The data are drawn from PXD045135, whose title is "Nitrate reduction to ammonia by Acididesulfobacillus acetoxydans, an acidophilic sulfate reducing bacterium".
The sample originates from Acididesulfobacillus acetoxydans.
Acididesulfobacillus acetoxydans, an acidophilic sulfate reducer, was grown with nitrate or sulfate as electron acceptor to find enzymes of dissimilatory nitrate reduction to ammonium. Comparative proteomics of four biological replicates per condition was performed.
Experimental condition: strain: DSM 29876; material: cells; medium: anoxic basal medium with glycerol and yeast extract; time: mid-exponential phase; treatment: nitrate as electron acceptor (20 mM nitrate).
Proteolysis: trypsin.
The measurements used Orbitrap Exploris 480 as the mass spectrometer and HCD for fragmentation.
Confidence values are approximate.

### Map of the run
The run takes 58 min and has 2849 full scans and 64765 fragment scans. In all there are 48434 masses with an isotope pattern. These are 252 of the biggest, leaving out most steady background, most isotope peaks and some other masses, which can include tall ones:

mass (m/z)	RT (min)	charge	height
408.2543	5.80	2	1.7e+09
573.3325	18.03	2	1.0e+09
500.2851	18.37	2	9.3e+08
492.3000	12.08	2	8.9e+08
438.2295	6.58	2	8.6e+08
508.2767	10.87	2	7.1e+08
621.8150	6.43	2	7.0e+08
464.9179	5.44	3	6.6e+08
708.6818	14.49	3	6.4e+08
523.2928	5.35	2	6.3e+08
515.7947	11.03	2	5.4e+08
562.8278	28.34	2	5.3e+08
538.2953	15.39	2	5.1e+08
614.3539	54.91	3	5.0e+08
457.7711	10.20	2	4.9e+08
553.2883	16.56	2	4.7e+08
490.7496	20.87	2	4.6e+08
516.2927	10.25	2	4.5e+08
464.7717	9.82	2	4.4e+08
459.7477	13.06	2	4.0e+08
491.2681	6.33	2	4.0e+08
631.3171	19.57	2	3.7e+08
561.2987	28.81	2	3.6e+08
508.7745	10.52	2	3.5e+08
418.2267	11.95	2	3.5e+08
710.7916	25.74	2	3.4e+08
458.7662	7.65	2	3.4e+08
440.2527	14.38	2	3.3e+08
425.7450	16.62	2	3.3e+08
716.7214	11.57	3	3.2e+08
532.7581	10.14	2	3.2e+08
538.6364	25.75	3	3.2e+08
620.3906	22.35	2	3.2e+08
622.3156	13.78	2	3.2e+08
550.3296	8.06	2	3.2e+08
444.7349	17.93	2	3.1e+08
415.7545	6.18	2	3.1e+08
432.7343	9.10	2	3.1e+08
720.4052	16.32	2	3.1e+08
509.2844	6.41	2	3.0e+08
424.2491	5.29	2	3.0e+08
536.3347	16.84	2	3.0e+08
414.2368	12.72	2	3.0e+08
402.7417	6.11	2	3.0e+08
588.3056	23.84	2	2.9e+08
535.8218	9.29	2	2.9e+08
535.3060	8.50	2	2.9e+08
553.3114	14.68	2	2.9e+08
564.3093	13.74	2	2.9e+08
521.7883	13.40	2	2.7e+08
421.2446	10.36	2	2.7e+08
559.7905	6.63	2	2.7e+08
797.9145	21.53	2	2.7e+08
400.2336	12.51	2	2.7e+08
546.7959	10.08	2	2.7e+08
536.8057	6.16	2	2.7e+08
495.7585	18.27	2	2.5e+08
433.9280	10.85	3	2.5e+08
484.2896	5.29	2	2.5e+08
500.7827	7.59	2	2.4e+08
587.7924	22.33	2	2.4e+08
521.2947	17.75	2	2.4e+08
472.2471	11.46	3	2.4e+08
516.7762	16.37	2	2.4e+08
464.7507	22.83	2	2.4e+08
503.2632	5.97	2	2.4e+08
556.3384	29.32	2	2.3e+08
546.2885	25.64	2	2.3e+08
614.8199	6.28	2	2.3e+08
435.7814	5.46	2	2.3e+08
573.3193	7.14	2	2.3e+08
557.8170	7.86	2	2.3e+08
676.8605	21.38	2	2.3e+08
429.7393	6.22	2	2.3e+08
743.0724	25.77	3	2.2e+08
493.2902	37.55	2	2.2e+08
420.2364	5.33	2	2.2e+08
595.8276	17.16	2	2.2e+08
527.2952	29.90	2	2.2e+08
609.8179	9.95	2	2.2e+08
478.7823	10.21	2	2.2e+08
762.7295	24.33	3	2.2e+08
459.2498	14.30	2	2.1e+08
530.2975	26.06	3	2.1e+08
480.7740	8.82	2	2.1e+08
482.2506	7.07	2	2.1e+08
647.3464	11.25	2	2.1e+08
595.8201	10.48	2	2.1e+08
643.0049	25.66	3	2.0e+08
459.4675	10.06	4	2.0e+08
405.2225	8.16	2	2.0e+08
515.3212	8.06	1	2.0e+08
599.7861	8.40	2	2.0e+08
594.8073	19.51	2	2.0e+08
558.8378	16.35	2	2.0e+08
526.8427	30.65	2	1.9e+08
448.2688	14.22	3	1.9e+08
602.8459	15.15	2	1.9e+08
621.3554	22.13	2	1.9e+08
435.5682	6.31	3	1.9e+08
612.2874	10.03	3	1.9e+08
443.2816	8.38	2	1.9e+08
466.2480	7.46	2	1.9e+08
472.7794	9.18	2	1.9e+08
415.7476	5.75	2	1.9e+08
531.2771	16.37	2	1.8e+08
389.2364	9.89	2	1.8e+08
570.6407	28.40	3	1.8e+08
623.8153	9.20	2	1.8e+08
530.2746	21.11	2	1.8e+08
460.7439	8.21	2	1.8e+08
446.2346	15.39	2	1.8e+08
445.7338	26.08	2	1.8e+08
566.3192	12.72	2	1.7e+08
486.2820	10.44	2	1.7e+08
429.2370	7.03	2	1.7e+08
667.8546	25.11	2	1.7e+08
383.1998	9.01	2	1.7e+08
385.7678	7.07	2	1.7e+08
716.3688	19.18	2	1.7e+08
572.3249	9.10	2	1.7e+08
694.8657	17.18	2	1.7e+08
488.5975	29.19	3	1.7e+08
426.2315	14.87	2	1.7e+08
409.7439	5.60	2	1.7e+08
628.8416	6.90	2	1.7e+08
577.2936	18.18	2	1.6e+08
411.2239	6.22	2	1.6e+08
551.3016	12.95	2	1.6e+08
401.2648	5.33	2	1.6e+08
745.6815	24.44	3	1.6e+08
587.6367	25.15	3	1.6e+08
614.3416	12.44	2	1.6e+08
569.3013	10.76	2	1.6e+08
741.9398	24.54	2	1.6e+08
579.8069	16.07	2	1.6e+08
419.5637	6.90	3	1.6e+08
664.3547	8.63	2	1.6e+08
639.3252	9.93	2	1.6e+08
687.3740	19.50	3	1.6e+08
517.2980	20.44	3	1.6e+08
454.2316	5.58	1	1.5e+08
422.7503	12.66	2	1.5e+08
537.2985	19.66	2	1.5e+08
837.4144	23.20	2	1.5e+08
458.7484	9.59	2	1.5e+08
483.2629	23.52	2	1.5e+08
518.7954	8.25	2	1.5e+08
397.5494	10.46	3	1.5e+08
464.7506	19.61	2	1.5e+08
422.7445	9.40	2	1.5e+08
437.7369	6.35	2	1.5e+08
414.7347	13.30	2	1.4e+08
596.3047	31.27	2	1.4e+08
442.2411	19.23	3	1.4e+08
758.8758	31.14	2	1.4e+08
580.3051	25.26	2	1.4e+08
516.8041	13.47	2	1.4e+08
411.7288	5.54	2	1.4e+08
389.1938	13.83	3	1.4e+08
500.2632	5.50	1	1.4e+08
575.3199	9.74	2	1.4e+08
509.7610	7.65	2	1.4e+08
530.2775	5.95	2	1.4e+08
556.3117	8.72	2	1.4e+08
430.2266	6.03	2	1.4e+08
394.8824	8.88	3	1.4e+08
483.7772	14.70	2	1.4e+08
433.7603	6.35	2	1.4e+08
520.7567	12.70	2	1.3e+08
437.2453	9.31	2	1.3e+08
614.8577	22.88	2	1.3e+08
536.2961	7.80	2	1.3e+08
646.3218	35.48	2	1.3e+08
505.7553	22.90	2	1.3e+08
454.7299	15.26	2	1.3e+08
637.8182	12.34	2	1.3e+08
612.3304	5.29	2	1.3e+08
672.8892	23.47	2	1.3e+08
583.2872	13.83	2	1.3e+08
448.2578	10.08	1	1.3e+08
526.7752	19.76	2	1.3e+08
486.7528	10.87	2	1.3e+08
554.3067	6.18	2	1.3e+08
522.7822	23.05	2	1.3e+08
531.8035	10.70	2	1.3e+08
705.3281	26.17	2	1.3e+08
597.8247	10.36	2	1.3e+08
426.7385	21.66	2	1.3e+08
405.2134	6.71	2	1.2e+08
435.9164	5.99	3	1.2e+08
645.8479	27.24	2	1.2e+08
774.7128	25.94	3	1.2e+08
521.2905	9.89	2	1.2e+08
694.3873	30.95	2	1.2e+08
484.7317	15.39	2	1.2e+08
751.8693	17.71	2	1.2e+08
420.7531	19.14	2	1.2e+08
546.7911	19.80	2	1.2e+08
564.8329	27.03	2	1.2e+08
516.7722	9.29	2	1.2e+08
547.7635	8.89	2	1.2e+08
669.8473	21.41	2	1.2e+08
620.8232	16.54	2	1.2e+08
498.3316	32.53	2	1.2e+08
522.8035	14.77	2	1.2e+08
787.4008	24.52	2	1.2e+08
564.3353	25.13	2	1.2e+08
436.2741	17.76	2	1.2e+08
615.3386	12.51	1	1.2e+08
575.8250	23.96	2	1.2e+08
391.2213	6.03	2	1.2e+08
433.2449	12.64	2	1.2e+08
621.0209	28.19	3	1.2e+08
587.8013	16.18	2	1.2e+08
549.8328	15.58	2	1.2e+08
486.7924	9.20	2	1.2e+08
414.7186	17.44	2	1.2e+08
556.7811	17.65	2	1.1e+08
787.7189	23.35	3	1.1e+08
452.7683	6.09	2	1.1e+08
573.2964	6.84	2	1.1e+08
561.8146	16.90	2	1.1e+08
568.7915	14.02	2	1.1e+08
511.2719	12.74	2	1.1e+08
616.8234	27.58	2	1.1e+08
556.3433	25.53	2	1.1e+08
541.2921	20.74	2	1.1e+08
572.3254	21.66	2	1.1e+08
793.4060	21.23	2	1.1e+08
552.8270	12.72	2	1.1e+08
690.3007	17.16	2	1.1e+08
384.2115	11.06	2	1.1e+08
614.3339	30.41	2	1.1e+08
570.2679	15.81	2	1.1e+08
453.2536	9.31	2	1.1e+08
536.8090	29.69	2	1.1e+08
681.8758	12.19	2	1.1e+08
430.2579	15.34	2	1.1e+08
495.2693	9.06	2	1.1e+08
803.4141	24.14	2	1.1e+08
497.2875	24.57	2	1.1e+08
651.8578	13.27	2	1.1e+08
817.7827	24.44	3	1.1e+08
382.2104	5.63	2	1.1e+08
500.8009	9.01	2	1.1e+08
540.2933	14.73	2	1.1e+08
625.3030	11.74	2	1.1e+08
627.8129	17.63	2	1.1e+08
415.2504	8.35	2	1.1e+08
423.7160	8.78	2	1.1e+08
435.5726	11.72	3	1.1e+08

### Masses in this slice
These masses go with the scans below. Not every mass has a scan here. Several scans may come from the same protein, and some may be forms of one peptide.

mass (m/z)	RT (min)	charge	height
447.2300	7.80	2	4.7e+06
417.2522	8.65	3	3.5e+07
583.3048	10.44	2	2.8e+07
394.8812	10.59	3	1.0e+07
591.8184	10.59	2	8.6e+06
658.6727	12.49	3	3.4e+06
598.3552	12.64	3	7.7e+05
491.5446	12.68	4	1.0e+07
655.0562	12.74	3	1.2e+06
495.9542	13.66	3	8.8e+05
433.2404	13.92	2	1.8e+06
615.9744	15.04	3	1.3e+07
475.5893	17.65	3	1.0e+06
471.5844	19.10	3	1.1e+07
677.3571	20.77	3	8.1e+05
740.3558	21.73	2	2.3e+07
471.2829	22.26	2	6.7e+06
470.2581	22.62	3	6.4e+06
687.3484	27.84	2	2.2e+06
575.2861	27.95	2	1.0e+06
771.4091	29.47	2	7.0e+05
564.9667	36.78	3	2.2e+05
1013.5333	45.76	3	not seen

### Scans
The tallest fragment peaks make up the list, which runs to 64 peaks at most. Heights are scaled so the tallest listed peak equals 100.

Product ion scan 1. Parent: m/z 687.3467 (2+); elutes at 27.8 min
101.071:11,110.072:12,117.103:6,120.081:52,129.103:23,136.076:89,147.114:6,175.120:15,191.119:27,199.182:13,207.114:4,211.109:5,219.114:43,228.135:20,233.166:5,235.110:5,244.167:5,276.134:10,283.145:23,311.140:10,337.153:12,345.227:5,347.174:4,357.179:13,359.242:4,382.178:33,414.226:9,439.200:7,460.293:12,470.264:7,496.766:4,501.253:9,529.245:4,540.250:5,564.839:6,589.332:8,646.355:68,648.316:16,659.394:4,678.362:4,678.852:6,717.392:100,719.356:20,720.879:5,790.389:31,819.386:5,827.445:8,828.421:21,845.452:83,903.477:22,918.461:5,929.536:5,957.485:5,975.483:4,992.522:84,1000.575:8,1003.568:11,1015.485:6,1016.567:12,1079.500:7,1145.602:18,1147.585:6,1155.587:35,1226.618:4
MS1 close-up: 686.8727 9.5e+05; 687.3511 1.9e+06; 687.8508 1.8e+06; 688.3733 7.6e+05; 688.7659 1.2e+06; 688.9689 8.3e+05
What each peak is:
175.120,y1+
359.242,y3+
460.293,y4+
589.332,y5+
646.355,y6+
717.392,y7+
845.452,y8+
992.522,y9+
496.766,y9++
1155.587,y10+
1226.618,y11+
219.114,b2+
382.178,b3+
529.245,b4+
827.445,y8-H2O+
828.421,y8-NH3+
414.226,y8-H2O++
191.119,a2+
501.253,a4+
207.114,AY-CO internal
235.110,AY internal
276.134,FQ internal
283.145,YF-CO internal
311.140,YF internal
347.174,FQA internal
439.200,YFQ internal
101.071,immonium Q
120.081,immonium F
136.076,immonium Y
Leading candidate: FAYFQAGETALR (high)
Looks chimeric with: VQELLAAGMDVAR (2+, m/z 686.87): b2+ 228.135, y3+ 345.227, b3+ 357.179, b4+ 470.264, y6+ 648.316, y7+ 719.356, y8+ 790.389, y9+ 903.477, y10+ 1016.567, y11+ 1145.602

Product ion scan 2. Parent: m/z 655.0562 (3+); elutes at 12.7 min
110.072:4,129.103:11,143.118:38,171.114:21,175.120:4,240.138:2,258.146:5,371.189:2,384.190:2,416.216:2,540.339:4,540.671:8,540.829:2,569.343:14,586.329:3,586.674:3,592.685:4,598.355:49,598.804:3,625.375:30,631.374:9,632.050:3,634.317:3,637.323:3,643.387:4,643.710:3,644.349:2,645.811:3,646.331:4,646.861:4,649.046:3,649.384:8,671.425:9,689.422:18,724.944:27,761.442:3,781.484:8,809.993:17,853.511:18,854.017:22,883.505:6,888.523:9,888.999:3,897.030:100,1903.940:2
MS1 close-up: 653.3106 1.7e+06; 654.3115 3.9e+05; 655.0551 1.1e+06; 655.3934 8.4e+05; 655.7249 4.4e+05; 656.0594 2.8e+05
What each peak is:
175.120,y1+
671.425,y6+
883.505,y8+
625.375,y11++
689.422,y12++
724.944,y13++
781.484,y14++
809.993,y15++
853.511,y16++
569.343,y16+++
897.030,y17++
598.355,y17+++
631.374,y18+++
171.114,b2+
258.146,b3+
586.329,b7+
540.829,b11++
888.523,y17-NH3++
240.138,b3-H2O+
384.190,b5-H2O+
143.118,a2+
649.046,precursor-H2O+++
649.384,precursor-NH3+++
854.017,y16++ isotope
Leading candidate: AVSSGLAKPLRPDLGTKPR (high)

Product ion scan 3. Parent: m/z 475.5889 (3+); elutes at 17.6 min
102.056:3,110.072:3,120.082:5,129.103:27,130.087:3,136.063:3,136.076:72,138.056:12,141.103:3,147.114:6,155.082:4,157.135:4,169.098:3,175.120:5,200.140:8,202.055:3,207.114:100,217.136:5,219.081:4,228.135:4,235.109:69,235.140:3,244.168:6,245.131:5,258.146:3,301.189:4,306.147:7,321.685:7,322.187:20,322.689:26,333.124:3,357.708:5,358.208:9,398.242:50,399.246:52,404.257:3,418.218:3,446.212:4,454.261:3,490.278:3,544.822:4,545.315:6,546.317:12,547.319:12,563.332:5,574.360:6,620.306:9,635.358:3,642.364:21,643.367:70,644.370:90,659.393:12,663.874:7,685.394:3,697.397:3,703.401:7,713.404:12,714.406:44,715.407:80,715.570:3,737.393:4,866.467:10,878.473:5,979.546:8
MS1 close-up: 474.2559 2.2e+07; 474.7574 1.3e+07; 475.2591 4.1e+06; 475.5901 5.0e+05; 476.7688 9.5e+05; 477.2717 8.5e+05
What each peak is:
147.114,y1+
404.257,y3+
574.360,y5+
703.401,y6+
866.467,y7+
979.546,y8+
490.278,y8++
219.081,b2+
333.124,b3+
446.212,b4+
129.103,y1-H2O+
130.087,y1-NH3+
258.146,y2-H2O+
685.394,y6-H2O+
155.082,b2-CH4SO+
102.056,immonium E
136.076,immonium Y
Leading candidate: AM[+15.9949]NILYEGIKEK (fairly high)
Looks chimeric with: AYAPFPGPK (2+, m/z 474.26): b2+ 235.109, y2+ 244.168, y3+ 301.189, b3+ 306.147, y4+ 398.242, y5+ 545.315, y6+ 642.364, y7+ 713.404

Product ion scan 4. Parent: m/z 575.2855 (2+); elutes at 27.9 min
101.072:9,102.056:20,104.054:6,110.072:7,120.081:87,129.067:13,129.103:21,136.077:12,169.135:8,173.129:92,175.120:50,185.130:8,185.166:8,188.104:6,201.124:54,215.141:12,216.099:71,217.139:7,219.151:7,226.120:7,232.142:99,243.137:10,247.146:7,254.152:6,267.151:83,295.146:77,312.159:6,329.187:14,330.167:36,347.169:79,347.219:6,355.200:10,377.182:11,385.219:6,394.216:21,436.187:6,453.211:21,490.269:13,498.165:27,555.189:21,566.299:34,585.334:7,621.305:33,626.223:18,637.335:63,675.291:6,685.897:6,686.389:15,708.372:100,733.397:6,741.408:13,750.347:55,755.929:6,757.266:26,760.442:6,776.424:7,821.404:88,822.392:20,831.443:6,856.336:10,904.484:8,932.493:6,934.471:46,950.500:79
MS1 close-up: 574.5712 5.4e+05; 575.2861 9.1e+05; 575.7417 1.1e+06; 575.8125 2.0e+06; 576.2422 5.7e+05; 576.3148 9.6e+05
What each peak is:
175.120,y1+
377.182,y3+
490.269,y4+
621.305,y5+
750.347,y6+
934.471,y8+
216.099,b2+
329.187,b3+
312.159,b3-NH3+
188.104,a2+
102.056,immonium E
104.054,immonium M
Leading candidate: TNLAEMLSDR (high)
Looks chimeric with: SLELAAIYDR (2+, m/z 575.81): b2+ 201.124, b3+ 330.167, y3+ 453.211, y4+ 566.299, y5+ 637.335, y6+ 708.372, y8+ 950.500

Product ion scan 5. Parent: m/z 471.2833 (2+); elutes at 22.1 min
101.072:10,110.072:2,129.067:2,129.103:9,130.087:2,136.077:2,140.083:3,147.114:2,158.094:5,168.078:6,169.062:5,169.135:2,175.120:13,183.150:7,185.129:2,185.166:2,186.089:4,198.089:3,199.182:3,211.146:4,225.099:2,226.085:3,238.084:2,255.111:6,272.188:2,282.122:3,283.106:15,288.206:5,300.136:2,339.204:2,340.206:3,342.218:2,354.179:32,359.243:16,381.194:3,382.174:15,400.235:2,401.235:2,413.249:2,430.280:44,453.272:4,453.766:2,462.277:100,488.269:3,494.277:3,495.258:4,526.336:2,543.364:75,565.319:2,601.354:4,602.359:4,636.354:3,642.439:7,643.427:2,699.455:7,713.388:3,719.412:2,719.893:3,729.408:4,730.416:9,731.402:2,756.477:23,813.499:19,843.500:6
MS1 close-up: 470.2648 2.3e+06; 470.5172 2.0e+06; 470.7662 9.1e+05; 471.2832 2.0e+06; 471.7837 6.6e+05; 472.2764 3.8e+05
What each peak is:
175.120,y1+
288.206,y2+
359.243,y3+
430.280,y4+
543.364,y5+
272.188,y5++
642.439,y6+
699.455,y7+
756.477,y8+
813.499,y9+
186.089,b2+
300.136,b4+
342.218,y3-NH3+
413.249,y4-NH3+
526.336,y5-NH3+
168.078,b2-H2O+
169.062,b2-NH3+
225.099,b3-H2O+
226.085,b3-NH3+
282.122,b4-H2O+
283.106,b4-NH3+
381.194,b5-H2O+
382.174,b5-NH3+
494.277,b6-H2O+
495.258,b6-NH3+
565.319,b7-H2O+
636.354,b8-H2O+
101.072,a1+
158.094,a2+
462.277,precursor-H2O++
185.129,LA internal
Leading candidate: QGGGVLAALR (high)

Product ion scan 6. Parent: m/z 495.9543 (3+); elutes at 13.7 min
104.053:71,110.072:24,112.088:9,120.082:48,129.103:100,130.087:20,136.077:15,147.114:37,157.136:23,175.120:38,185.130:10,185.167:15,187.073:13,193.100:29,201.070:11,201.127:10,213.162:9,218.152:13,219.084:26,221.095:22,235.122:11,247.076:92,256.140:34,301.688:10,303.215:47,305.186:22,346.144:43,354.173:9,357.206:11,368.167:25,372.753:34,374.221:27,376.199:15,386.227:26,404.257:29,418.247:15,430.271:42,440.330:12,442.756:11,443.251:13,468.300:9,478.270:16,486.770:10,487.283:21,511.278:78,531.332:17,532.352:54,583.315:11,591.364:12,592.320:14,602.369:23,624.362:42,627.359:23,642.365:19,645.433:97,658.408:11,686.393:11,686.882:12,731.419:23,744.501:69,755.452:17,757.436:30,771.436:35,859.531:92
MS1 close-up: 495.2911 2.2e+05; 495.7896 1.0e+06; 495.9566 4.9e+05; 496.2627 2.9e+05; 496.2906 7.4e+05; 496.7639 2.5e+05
What each peak is:
175.120,y1+
303.215,y2+
418.247,y3+
531.332,y4+
602.369,y5+
301.688,y5++
731.419,y6+
686.882,y11++
627.359,b5+
755.452,b6+
442.756,b7++
478.270,b8++
592.320,b10++
357.206,y6-H2O++
583.315,b10-H2O++
201.127,a2+
112.088,immonium R-NH3
Leading candidate: IDRELKEAIDKR (fairly high)
Looks chimeric with: MDVLKVSAK (2+, m/z 495.79): y1+ 147.114, y2+ 218.152, b2+ 247.076, y3+ 305.186, y4+ 404.257, y5+ 532.352, y6+ 645.433, y8+ 859.531

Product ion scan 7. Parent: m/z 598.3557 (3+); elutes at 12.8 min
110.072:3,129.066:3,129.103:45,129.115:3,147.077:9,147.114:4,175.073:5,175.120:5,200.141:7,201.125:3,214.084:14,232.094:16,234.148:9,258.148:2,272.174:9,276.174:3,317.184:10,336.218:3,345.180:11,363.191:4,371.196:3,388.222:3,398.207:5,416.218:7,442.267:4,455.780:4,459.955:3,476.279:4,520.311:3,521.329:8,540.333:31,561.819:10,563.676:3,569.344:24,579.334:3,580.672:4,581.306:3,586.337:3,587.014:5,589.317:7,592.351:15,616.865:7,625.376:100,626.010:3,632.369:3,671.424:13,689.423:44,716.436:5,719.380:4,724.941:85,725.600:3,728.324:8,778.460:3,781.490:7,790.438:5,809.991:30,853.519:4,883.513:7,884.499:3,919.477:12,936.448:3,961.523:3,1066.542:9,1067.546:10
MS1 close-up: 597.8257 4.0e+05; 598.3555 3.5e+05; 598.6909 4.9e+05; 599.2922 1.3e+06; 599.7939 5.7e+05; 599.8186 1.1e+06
Against scan 2, this peptide measures about 170.10 Da lighter. The peaks in common include scan 2's y8+, y11++, y12++, y13++, y14++, y15++, y16++ and y16+++. Shifted by that mass, divided by the ion's charge: scan 2's b7+ to 416.218 (b5+ here), b11++ to 455.780 (b9++ here).
What each peak is:
175.120,y1+
272.174,y2+
671.424,y6+
336.218,y6++
883.513,y8+
520.311,y9++
625.376,y11++
689.423,y12++
724.941,y13++
781.490,y14++
521.329,y14+++
809.991,y15++
853.519,y16++
569.344,y16+++
175.073,b2+
232.094,b3+
345.180,b4+
416.218,b5+
455.780,b9++
561.819,b11++
540.333,y5-H2O+
616.865,y11-NH3++
716.436,y13-NH3++
214.084,b3-H2O+
398.207,b5-H2O+
147.077,a2+
317.184,a4+
388.222,a5+
592.351,precursor-H2O+++
200.141,AK internal
258.148,SGL internal
129.115,immonium R
Leading candidate: SSGLAKPLRPDLGTKPR (high)

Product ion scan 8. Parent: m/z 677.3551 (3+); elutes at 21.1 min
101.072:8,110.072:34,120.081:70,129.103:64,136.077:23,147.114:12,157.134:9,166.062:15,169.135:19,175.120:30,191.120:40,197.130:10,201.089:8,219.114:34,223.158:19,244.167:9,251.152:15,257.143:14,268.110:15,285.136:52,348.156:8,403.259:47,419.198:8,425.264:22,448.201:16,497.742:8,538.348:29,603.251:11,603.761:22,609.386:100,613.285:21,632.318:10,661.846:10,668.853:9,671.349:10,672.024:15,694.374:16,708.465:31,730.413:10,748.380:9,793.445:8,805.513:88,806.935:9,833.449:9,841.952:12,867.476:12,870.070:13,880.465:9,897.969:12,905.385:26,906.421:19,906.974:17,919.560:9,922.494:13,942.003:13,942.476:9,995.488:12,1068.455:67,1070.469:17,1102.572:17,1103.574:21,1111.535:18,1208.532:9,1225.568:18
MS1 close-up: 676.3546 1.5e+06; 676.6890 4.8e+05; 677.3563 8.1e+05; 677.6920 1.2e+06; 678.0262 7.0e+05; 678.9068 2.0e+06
What each peak is:
175.120,y1+
425.264,y3+
538.348,y4+
609.386,y5+
708.465,y6+
805.513,y7+
403.259,y7++
919.560,y8+
841.952,y15++
942.003,y17++
219.114,b2+
348.156,b3+
419.198,b4+
1111.535,b10+
1225.568,b11+
613.285,b11++
833.449,y15-NH3++
897.969,y16-NH3++
1208.532,b11-NH3+
191.120,a2+
671.349,precursor-H2O+++
169.135,PV-CO internal
197.130,PV internal
201.089,AE internal
223.158,LH-CO internal
251.152,LH internal
110.072,immonium H
120.081,immonium F
136.077,immonium Y
Leading candidate: FAEAAKSYENNPVALHLR (high)

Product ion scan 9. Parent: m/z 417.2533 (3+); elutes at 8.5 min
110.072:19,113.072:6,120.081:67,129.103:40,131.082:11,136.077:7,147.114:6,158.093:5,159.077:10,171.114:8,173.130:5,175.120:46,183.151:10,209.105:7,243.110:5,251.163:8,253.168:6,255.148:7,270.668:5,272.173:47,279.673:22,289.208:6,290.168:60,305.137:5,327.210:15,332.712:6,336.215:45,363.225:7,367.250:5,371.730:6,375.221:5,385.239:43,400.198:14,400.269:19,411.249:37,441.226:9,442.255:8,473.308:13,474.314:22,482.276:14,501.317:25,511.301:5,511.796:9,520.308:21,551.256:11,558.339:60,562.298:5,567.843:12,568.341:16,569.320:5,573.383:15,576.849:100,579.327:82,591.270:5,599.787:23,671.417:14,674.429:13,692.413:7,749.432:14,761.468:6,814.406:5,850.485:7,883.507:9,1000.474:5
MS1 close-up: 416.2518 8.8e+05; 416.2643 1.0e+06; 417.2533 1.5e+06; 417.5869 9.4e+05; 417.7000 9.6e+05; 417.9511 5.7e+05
Compared with scan 7, the neutral mass is about 543.31 Da lighter. Recurring here: scan 7's y1+, y2+, y6+, y6++, y8+ and y9++. Moved by the same mass, divided by the ion's charge: scan 7's b11++ to 290.168 (b5++ here).
What each peak is:
175.120,y1+
272.173,y2+
400.269,y3+
501.317,y4+
251.163,y4++
558.339,y5+
279.673,y5++
671.417,y6+
336.215,y6++
883.507,y8+
442.255,y8++
520.308,y9++
576.849,y10++
367.250,b3+
579.327,b5+
290.168,b5++
692.413,b6+
749.432,b7+
375.221,b7++
850.485,b8+
158.093,y1-NH3+
255.148,y2-NH3+
270.668,y5-H2O++
327.210,y6-H2O++
511.301,y9-H2O++
511.796,y9-NH3++
567.843,y10-H2O++
568.341,y10-NH3++
562.298,b5-NH3+
183.151,a2+
411.249,precursor-H2O+++
131.082,GT-CO internal
159.077,GT internal
171.114,LG internal
482.276,LRPD internal
Leading candidate: PLRPDLGTKPR (high)

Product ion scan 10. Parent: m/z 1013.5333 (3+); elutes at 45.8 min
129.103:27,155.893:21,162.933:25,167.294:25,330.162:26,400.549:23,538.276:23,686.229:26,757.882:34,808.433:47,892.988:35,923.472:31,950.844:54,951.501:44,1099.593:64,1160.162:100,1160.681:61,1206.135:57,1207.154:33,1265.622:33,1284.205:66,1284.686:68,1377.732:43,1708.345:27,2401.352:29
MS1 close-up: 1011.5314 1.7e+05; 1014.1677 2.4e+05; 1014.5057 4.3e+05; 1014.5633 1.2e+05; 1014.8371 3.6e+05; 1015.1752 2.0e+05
What each peak is:
892.988,y16++
1099.593,y20++
1206.135,y22++
1284.205,y24++
1284.686,y12-NH3+
Leading candidate: TSPWGVNVNAVEIRDVILPSALQDAMSR (low)

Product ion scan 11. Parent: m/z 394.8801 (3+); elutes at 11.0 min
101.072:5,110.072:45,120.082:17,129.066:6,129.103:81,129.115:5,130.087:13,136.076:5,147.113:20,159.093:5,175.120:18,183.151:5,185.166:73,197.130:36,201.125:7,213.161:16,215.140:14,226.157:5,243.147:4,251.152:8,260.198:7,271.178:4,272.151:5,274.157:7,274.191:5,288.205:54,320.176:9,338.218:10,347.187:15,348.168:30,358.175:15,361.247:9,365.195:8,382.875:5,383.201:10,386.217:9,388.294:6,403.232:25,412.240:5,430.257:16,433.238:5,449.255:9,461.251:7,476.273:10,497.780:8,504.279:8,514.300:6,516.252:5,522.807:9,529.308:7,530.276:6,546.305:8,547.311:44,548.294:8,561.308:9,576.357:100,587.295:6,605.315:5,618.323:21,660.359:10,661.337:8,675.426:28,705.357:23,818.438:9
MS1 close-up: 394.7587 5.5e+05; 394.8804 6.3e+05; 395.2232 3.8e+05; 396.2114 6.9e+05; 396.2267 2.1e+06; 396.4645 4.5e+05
What each peak is:
175.120,y1+
288.205,y2+
403.232,y3+
504.279,y4+
561.308,y5+
618.323,y6+
705.357,y7+
818.438,y8+
365.195,b3+
271.178,y2-NH3+
272.151,y5-H2O++
347.187,b3-H2O+
348.168,b3-NH3+
461.251,b4-NH3+
548.294,b5-NH3+
274.157,b5-H2O++
605.315,b6-NH3+
661.337,b7-H2O+
101.072,a1+
110.072,immonium H
129.115,immonium R
Leading candidate: QVHLSGGTDLR (high)

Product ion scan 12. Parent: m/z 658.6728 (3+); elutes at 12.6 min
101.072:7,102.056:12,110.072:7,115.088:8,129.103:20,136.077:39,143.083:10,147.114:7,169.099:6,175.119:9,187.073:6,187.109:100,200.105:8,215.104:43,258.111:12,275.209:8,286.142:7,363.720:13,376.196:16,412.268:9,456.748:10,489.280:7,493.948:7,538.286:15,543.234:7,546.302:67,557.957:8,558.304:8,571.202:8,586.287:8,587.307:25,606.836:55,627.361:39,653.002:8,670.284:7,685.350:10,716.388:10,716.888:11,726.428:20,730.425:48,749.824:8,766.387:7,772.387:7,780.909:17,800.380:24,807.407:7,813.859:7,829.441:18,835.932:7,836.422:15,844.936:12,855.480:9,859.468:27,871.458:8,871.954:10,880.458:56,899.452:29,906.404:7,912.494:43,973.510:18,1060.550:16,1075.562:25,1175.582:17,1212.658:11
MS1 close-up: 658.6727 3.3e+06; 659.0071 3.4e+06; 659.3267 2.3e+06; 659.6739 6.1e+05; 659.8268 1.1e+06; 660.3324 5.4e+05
What each peak is:
147.114,y1+
275.209,y2+
412.268,y3+
627.361,y5+
726.428,y6+
363.720,y6++
855.480,y7+
912.494,y8+
456.748,y8++
1075.562,y9+
538.286,y9++
716.388,y12++
780.909,y13++
844.936,y14++
880.458,y15++
587.307,y15+++
215.104,b2+
286.142,b3+
800.380,b7+
899.452,b8+
129.103,y1-H2O+
772.387,y13-NH3++
835.932,y14-H2O++
836.422,y14-NH3++
871.458,y15-H2O++
871.954,y15-NH3++
187.109,a2+
653.002,precursor-NH3+++
187.073,GE internal
200.105,AQ internal
101.072,immonium Q
102.056,immonium E
110.072,immonium H
136.077,immonium Y
716.888,y12++ isotope
Leading candidate: DVAQEKEVYGEVSQHKK (high)
Looks chimeric with: AADSNEALGINSR (2+, m/z 659.33): b2+ 143.083, y1+ 175.119, b3+ 258.111, y3+ 376.196, y4+ 489.280, y5+ 546.302, y7+ 730.425, y8+ 859.468, y9+ 973.510, y10+ 1060.550

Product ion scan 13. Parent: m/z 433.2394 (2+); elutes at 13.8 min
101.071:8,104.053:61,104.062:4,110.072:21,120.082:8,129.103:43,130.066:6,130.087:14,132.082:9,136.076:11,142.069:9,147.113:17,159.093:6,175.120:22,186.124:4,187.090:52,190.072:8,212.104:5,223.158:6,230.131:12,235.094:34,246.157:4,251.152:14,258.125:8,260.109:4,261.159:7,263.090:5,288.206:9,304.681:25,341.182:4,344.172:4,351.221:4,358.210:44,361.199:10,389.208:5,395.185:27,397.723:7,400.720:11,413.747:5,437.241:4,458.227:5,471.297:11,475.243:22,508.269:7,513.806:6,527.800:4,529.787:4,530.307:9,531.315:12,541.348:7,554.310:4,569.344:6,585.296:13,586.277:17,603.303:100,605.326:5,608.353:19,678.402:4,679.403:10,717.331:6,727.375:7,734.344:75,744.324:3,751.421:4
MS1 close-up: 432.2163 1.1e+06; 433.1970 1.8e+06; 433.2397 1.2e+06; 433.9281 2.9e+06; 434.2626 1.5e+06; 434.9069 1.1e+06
What each peak is:
147.113,y1+
261.159,y2+
358.210,y3+
471.297,y4+
608.353,y5+
304.681,y5++
397.723,y6++
258.125,b2+
395.185,b3+
508.269,b4+
605.326,b5+
129.103,y1-H2O+
130.087,y1-NH3+
341.182,y3-NH3+
389.208,y6-NH3++
230.131,a2+
110.072,immonium H
159.093,immonium W
Leading candidate: AWHLPNK (high)

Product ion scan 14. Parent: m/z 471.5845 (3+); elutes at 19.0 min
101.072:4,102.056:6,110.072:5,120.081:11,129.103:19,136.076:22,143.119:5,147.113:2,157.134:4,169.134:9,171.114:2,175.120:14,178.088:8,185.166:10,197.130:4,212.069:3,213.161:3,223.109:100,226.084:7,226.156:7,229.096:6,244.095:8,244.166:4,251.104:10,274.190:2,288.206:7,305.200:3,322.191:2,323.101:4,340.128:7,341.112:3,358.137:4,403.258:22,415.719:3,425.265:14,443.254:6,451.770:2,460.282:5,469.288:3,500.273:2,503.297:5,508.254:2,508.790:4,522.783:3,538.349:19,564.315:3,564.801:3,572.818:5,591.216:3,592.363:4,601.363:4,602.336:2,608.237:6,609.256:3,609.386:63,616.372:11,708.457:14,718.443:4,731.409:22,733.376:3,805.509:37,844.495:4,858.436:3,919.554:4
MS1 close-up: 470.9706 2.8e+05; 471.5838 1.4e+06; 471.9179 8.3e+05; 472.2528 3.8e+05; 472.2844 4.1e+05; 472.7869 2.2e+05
Against scan 8, this peptide measures about 617.31 Da lighter. The peaks in common include that scan's y1+, y3+, y4+, y5+, y6+, y7+, y7++ and y8+.
What each peak is:
175.120,y1+
288.206,y2+
425.265,y3+
538.349,y4+
609.386,y5+
305.200,y5++
708.457,y6+
805.509,y7+
403.258,y7++
919.554,y8+
460.282,y8++
251.104,b2+
608.237,b5+
592.363,y5-NH3+
451.770,y8-NH3++
508.790,y9-NH3++
572.818,y10-H2O++
223.109,a2+
143.119,VA-CO internal
169.134,PV-CO internal
171.114,VA internal
197.130,PV internal
226.084,EN-H2O internal
229.096,NN internal
244.095,EN internal
322.191,ALH internal
340.128,ENN-H2O internal
358.137,ENN internal
102.056,immonium E
110.072,immonium H
136.076,immonium Y
Leading candidate: SYENNPVALHLR (high)

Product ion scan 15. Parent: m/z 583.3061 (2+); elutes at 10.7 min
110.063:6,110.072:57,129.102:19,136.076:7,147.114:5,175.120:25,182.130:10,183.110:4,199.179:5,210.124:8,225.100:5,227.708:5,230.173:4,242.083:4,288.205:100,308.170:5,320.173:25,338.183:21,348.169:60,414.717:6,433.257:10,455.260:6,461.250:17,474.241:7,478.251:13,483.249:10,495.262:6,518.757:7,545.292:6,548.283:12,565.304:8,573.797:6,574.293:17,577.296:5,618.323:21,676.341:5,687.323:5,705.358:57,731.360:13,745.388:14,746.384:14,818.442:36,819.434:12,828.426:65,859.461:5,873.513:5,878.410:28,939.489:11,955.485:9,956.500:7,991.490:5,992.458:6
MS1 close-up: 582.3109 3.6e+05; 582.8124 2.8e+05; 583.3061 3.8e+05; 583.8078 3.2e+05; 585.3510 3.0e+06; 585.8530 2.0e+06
Against scan 11, the neutral mass is about 17.02 Da lighter. Shared peaks include scan 11's y1+, y2+, y6+, y7+ and y8+. Shifted by that mass: scan 11's b3+ to 348.169.
What each peak is:
175.120,y1+
288.205,y2+
618.323,y6+
705.358,y7+
818.442,y8+
478.251,y9++
348.169,b3+
461.250,b4+
548.283,b5+
878.410,b9+
991.490,b10+
183.110,a2+
320.173,a3+
433.257,a4+
574.293,precursor-H2O++
338.183,HLS internal
110.072,immonium H
Leading candidate: [-17.0265]-QVHLSGGTDLR (high)

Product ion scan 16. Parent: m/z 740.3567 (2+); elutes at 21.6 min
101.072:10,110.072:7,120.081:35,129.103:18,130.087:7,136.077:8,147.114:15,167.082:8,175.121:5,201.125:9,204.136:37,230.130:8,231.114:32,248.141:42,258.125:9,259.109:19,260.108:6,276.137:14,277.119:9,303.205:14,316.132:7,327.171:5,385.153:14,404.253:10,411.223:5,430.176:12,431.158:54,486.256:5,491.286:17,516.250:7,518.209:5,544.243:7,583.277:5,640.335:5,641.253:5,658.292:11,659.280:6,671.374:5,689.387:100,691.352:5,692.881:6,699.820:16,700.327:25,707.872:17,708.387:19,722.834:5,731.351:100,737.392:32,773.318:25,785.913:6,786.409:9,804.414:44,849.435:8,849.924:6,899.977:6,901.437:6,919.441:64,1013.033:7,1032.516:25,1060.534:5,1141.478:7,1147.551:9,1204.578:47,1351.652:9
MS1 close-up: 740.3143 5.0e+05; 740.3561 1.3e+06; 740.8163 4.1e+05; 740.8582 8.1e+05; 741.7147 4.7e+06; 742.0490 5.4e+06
What each peak is:
147.114,y1+
204.136,y2+
303.205,y3+
404.253,y4+
491.286,y5+
689.387,y7+
804.414,y8+
919.441,y9+
1147.551,y11+
1204.578,y12+
1351.652,y13+
276.137,b2+
129.103,y1-H2O+
130.087,y1-NH3+
671.374,y7-H2O+
786.409,y8-H2O+
901.437,y9-H2O+
258.125,b2-H2O+
259.109,b2-NH3+
316.132,b3-NH3+
430.176,b4-H2O+
431.158,b4-NH3+
544.243,b5-NH3+
658.292,b6-H2O+
773.318,b7-H2O+
101.072,a1+
248.141,a2+
731.351,precursor-H2O++
201.125,TV internal
486.256,PTSTV internal
120.081,immonium F
Leading candidate: QFGDLDDPTSTVGK (high)

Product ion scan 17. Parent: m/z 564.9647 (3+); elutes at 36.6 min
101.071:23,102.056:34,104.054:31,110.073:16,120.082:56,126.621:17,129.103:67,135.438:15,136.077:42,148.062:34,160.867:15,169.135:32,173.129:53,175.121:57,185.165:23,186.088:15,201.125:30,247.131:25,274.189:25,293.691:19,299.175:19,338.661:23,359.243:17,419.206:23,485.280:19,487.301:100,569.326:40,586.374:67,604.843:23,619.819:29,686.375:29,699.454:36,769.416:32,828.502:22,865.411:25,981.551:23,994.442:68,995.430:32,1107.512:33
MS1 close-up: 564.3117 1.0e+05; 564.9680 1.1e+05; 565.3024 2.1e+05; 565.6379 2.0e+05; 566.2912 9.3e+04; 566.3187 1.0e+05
What each peak is:
175.121,y1+
359.243,y3+
487.301,y4+
586.374,y5+
293.691,y5++
699.454,y6+
828.502,y7+
994.442,b8+
1107.512,b9+
299.175,VQA internal
101.071,immonium Q
102.056,immonium E
104.054,immonium M
136.077,immonium Y
Leading candidate: GYDREMLELVQAIR (fairly high)

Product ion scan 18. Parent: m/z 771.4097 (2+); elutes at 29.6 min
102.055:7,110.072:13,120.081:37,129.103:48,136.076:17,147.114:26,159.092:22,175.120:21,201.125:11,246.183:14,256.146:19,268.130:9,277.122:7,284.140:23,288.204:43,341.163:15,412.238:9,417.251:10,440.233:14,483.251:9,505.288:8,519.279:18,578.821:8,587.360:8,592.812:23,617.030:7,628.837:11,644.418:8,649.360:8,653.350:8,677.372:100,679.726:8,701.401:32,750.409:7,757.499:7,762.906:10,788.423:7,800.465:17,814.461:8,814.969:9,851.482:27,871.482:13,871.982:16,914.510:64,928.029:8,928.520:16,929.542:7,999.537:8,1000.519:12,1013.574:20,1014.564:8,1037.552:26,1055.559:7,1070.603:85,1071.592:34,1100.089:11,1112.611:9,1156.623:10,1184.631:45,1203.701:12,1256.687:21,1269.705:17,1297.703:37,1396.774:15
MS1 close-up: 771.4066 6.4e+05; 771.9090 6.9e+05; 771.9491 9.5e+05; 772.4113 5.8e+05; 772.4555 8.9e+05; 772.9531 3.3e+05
What each peak is:
175.120,y1+
288.204,y2+
417.251,y3+
587.360,y5+
701.401,y6+
800.465,y7+
914.510,y8+
1013.574,y9+
1070.603,y10+
1256.687,y11+
628.837,y11++
677.372,y12++
268.130,b3-H2O+
762.906,precursor-NH3++
341.163,PWG internal
440.233,PWGV internal
102.055,immonium E
159.092,immonium W
Leading candidate: TSPWGVNVNAVEIR (high)
Looks chimeric with: LAERPANVWFIVK (2+, m/z 771.95): y1+ 147.114, y2+ 246.183, b8+ 851.482, b9+ 1037.552, b10+ 1184.631, b12+ 1396.774

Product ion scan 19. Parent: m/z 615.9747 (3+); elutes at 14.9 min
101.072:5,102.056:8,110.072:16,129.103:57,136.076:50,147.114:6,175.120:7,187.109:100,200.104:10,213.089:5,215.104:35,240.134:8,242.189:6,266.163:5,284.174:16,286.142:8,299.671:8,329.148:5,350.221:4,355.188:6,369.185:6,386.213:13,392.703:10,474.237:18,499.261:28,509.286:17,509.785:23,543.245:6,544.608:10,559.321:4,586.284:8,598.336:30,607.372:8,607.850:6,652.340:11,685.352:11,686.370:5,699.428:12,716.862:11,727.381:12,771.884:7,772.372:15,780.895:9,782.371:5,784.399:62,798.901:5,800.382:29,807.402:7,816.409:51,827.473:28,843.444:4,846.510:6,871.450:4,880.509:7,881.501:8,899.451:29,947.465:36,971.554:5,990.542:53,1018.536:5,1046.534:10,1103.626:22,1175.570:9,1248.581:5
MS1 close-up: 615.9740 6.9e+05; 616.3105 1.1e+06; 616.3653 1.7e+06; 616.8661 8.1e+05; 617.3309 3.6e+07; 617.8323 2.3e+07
Relative to scan 12, this peptide measures about 128.09 Da lighter. The peaks in common include that scan's b2+, b3+, b7+, b8+ and y1+. Shifted by that mass, divided by the ion's charge: that scan's y3+ to 284.174 (y2+ here), y5+ to 499.261 (y4+ here), y6+ to 598.336 (y5+ here), y6++ to 299.671 (y5++ here), y7+ to 727.381 (y6+ here).
What each peak is:
147.114,y1+
284.174,y2+
499.261,y4+
598.336,y5+
299.671,y5++
727.381,y6+
784.399,y7+
392.703,y7++
947.465,y8+
474.237,y8++
1046.534,y9+
1175.570,y10+
652.340,y11++
716.862,y12++
780.895,y13++
816.409,y14++
544.608,y14+++
215.104,b2+
286.142,b3+
543.245,b5+
800.382,b7+
899.451,b8+
1248.581,b11+
129.103,y1-H2O+
266.163,y2-H2O+
355.188,y6-H2O++
771.884,y13-H2O++
772.372,y13-NH3++
807.402,y14-H2O++
782.371,b7-H2O+
187.109,a2+
200.104,AQ internal
329.148,AQE internal
101.072,immonium Q
102.056,immonium E
110.072,immonium H
136.076,immonium Y
Leading candidate: DVAQEKEVYGEVSQHK (high)

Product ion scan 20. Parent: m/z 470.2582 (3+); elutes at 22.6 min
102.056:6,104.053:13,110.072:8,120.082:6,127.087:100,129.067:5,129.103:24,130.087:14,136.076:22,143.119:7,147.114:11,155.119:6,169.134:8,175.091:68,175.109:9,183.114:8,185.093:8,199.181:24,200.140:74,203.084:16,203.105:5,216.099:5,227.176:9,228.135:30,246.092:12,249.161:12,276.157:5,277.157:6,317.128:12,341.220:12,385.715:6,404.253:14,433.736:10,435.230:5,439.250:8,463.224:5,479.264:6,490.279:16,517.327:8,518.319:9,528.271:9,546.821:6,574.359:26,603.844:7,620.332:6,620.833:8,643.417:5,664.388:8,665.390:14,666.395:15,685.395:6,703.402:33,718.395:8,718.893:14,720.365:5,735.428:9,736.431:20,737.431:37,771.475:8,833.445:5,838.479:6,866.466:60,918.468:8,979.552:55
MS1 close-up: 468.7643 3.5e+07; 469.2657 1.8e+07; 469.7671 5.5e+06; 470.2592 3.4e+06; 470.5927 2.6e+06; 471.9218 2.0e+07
Compared with scan 3, the neutral mass is about 15.99 Da lighter. The peaks in common include scan 3's y1+, y3+, y5+, y6+, y7+, y8+ and y8++. Moved by the same mass: that scan's b2+ to 203.084, b3+ to 317.128.
What each peak is:
147.114,y1+
276.157,y2+
404.253,y3+
574.359,y5+
703.402,y6+
866.466,y7+
433.736,y7++
979.552,y8+
490.279,y8++
546.821,y9++
603.844,y10++
203.084,b2+
317.128,b3+
129.103,y1-H2O+
130.087,y1-NH3+
685.395,y6-H2O+
175.091,a2+
341.220,NIL internal
463.224,LYEG internal
102.056,immonium E
104.053,immonium M
136.076,immonium Y
Leading candidate: AMNILYEGIKEK (high)

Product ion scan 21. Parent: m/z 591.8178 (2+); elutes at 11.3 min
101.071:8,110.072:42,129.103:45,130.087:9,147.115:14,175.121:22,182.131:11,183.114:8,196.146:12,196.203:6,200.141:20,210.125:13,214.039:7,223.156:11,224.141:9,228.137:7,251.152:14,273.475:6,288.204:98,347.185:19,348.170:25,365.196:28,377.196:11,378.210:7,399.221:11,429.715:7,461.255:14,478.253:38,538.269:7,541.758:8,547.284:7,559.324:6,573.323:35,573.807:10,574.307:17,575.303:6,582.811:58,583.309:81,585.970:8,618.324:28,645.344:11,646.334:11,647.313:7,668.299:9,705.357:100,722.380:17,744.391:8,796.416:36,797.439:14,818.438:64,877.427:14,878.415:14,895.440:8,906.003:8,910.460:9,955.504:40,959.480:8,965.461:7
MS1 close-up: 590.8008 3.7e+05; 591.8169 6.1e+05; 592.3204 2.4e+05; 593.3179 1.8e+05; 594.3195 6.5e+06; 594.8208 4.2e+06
The same neutral mass as scan 11, at another charge and at about the same time. The peaks in common include that scan's b3+, y1+, y2+, y6+, y7+ and y8+.
What each peak is:
175.121,y1+
288.204,y2+
618.324,y6+
705.357,y7+
818.438,y8+
955.504,y9+
478.253,y9++
228.137,b2+
365.196,b3+
895.440,b9+
210.125,b2-H2O+
347.185,b3-H2O+
348.170,b3-NH3+
461.255,b4-NH3+
877.427,b9-H2O+
878.415,b9-NH3+
101.071,a1+
200.141,a2+
582.811,precursor-H2O++
583.309,precursor-NH3++
223.156,HL-CO internal
251.152,HL internal
110.072,immonium H
Leading candidate: QVHLSGGTDLR (high)

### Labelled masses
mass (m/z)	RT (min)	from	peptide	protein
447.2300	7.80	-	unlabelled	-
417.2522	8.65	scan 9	PLRPDLGTKPR	4Fe-4S ferredoxin-type, iron-sulphur binding domain protein (A0A8S0WGH5)
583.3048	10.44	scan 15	[-17.0265]-QVHLSGGTDLR	biotin synthase (A0A8S0XAJ5)
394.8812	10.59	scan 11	QVHLSGGTDLR	biotin synthase (A0A8S0XAJ5)
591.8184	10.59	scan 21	QVHLSGGTDLR	biotin synthase (A0A8S0XAJ5)
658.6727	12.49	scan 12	DVAQEKEVYGEVSQHKK	4Fe-4S ferredoxin-type, iron-sulphur binding domain protein (A0A8S0WGH5)
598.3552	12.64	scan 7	SSGLAKPLRPDLGTKPR	4Fe-4S ferredoxin-type, iron-sulphur binding domain protein (A0A8S0WGH5)
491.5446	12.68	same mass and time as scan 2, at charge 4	AVSSGLAKPLRPDLGTKPR	4Fe-4S ferredoxin-type, iron-sulphur binding domain protein (A0A8S0WGH5)
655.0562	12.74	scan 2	AVSSGLAKPLRPDLGTKPR	4Fe-4S ferredoxin-type, iron-sulphur binding domain protein (A0A8S0WGH5)
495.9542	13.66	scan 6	IDRELKEAIDKR	Erythrocyte band 7 integral membrane protein (A0A8S0WHH0)
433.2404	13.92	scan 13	AWHLPNK	Uncharacterized protein (A0A8S0X0A2)
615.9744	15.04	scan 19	DVAQEKEVYGEVSQHK	4Fe-4S ferredoxin-type, iron-sulphur binding domain protein (A0A8S0WGH5)
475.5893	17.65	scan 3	AM[+15.9949]NILYEGIKEK	Erythrocyte band 7 integral membrane protein (A0A8S0WHH0)
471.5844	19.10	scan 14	SYENNPVALHLR	Erythrocyte band 7 integral membrane protein (A0A8S0WHH0)
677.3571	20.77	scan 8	FAEAAKSYENNPVALHLR	Erythrocyte band 7 integral membrane protein (A0A8S0WHH0)
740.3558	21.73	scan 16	QFGDLDDPTSTVGK	4Fe-4S ferredoxin-type, iron-sulphur binding domain protein (A0A8S0WGH5)
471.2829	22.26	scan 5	QGGGVLAALR	DAK2 domain fusion protein YloV (A0A8S0Y449)
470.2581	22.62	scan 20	AMNILYEGIKEK	Erythrocyte band 7 integral membrane protein (A0A8S0WHH0)
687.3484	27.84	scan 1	FAYFQAGETALR	Uncharacterized protein (A0A8S0X0A2)
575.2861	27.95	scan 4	TNLAEMLSDR	Erythrocyte band 7 integral membrane protein (A0A8S0WHH0)
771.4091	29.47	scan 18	TSPWGVNVNAVEIR	Erythrocyte band 7 integral membrane protein (A0A8S0WHH0)
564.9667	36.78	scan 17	GYDREMLELVQAIR	biotin synthase (A0A8S0XAJ5)
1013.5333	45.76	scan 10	TSPWGVNVNAVEIRDVILPSALQDAMSR (uncertain)	Erythrocyte band 7 integral membrane protein (A0A8S0WHH0), if the peptide is right

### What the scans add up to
- Scans 1 and 13: 2 peptides of Uncharacterized protein (DEACI_0346, A0A8S0X0A2). These scans cover residues 31-49 of its 402 residues.
- Scans 2, 7, 9, 12, 16 and 19: 6 peptides of 4Fe-4S ferredoxin-type, iron-sulphur binding domain protein (DEACI_2563, A0A8S0WGH5). These scans cover residues 114-130 and 161-193 of its 198 residues.
- Scans 3, 4, 6, 8, 14, 18 and 20: 6 peptides of Erythrocyte band 7 integral membrane protein (DEACI_0899, A0A8S0WHH0). These scans cover residues 163-172, 175-200 and 239-268 of its 327 residues. Scan 10 may belong here too.
- Scans 11, 15, 17 and 21: 2 peptides of biotin synthase (DEACI_0592, A0A8S0XAJ5). These scans cover residues 120-144 of its 359 residues.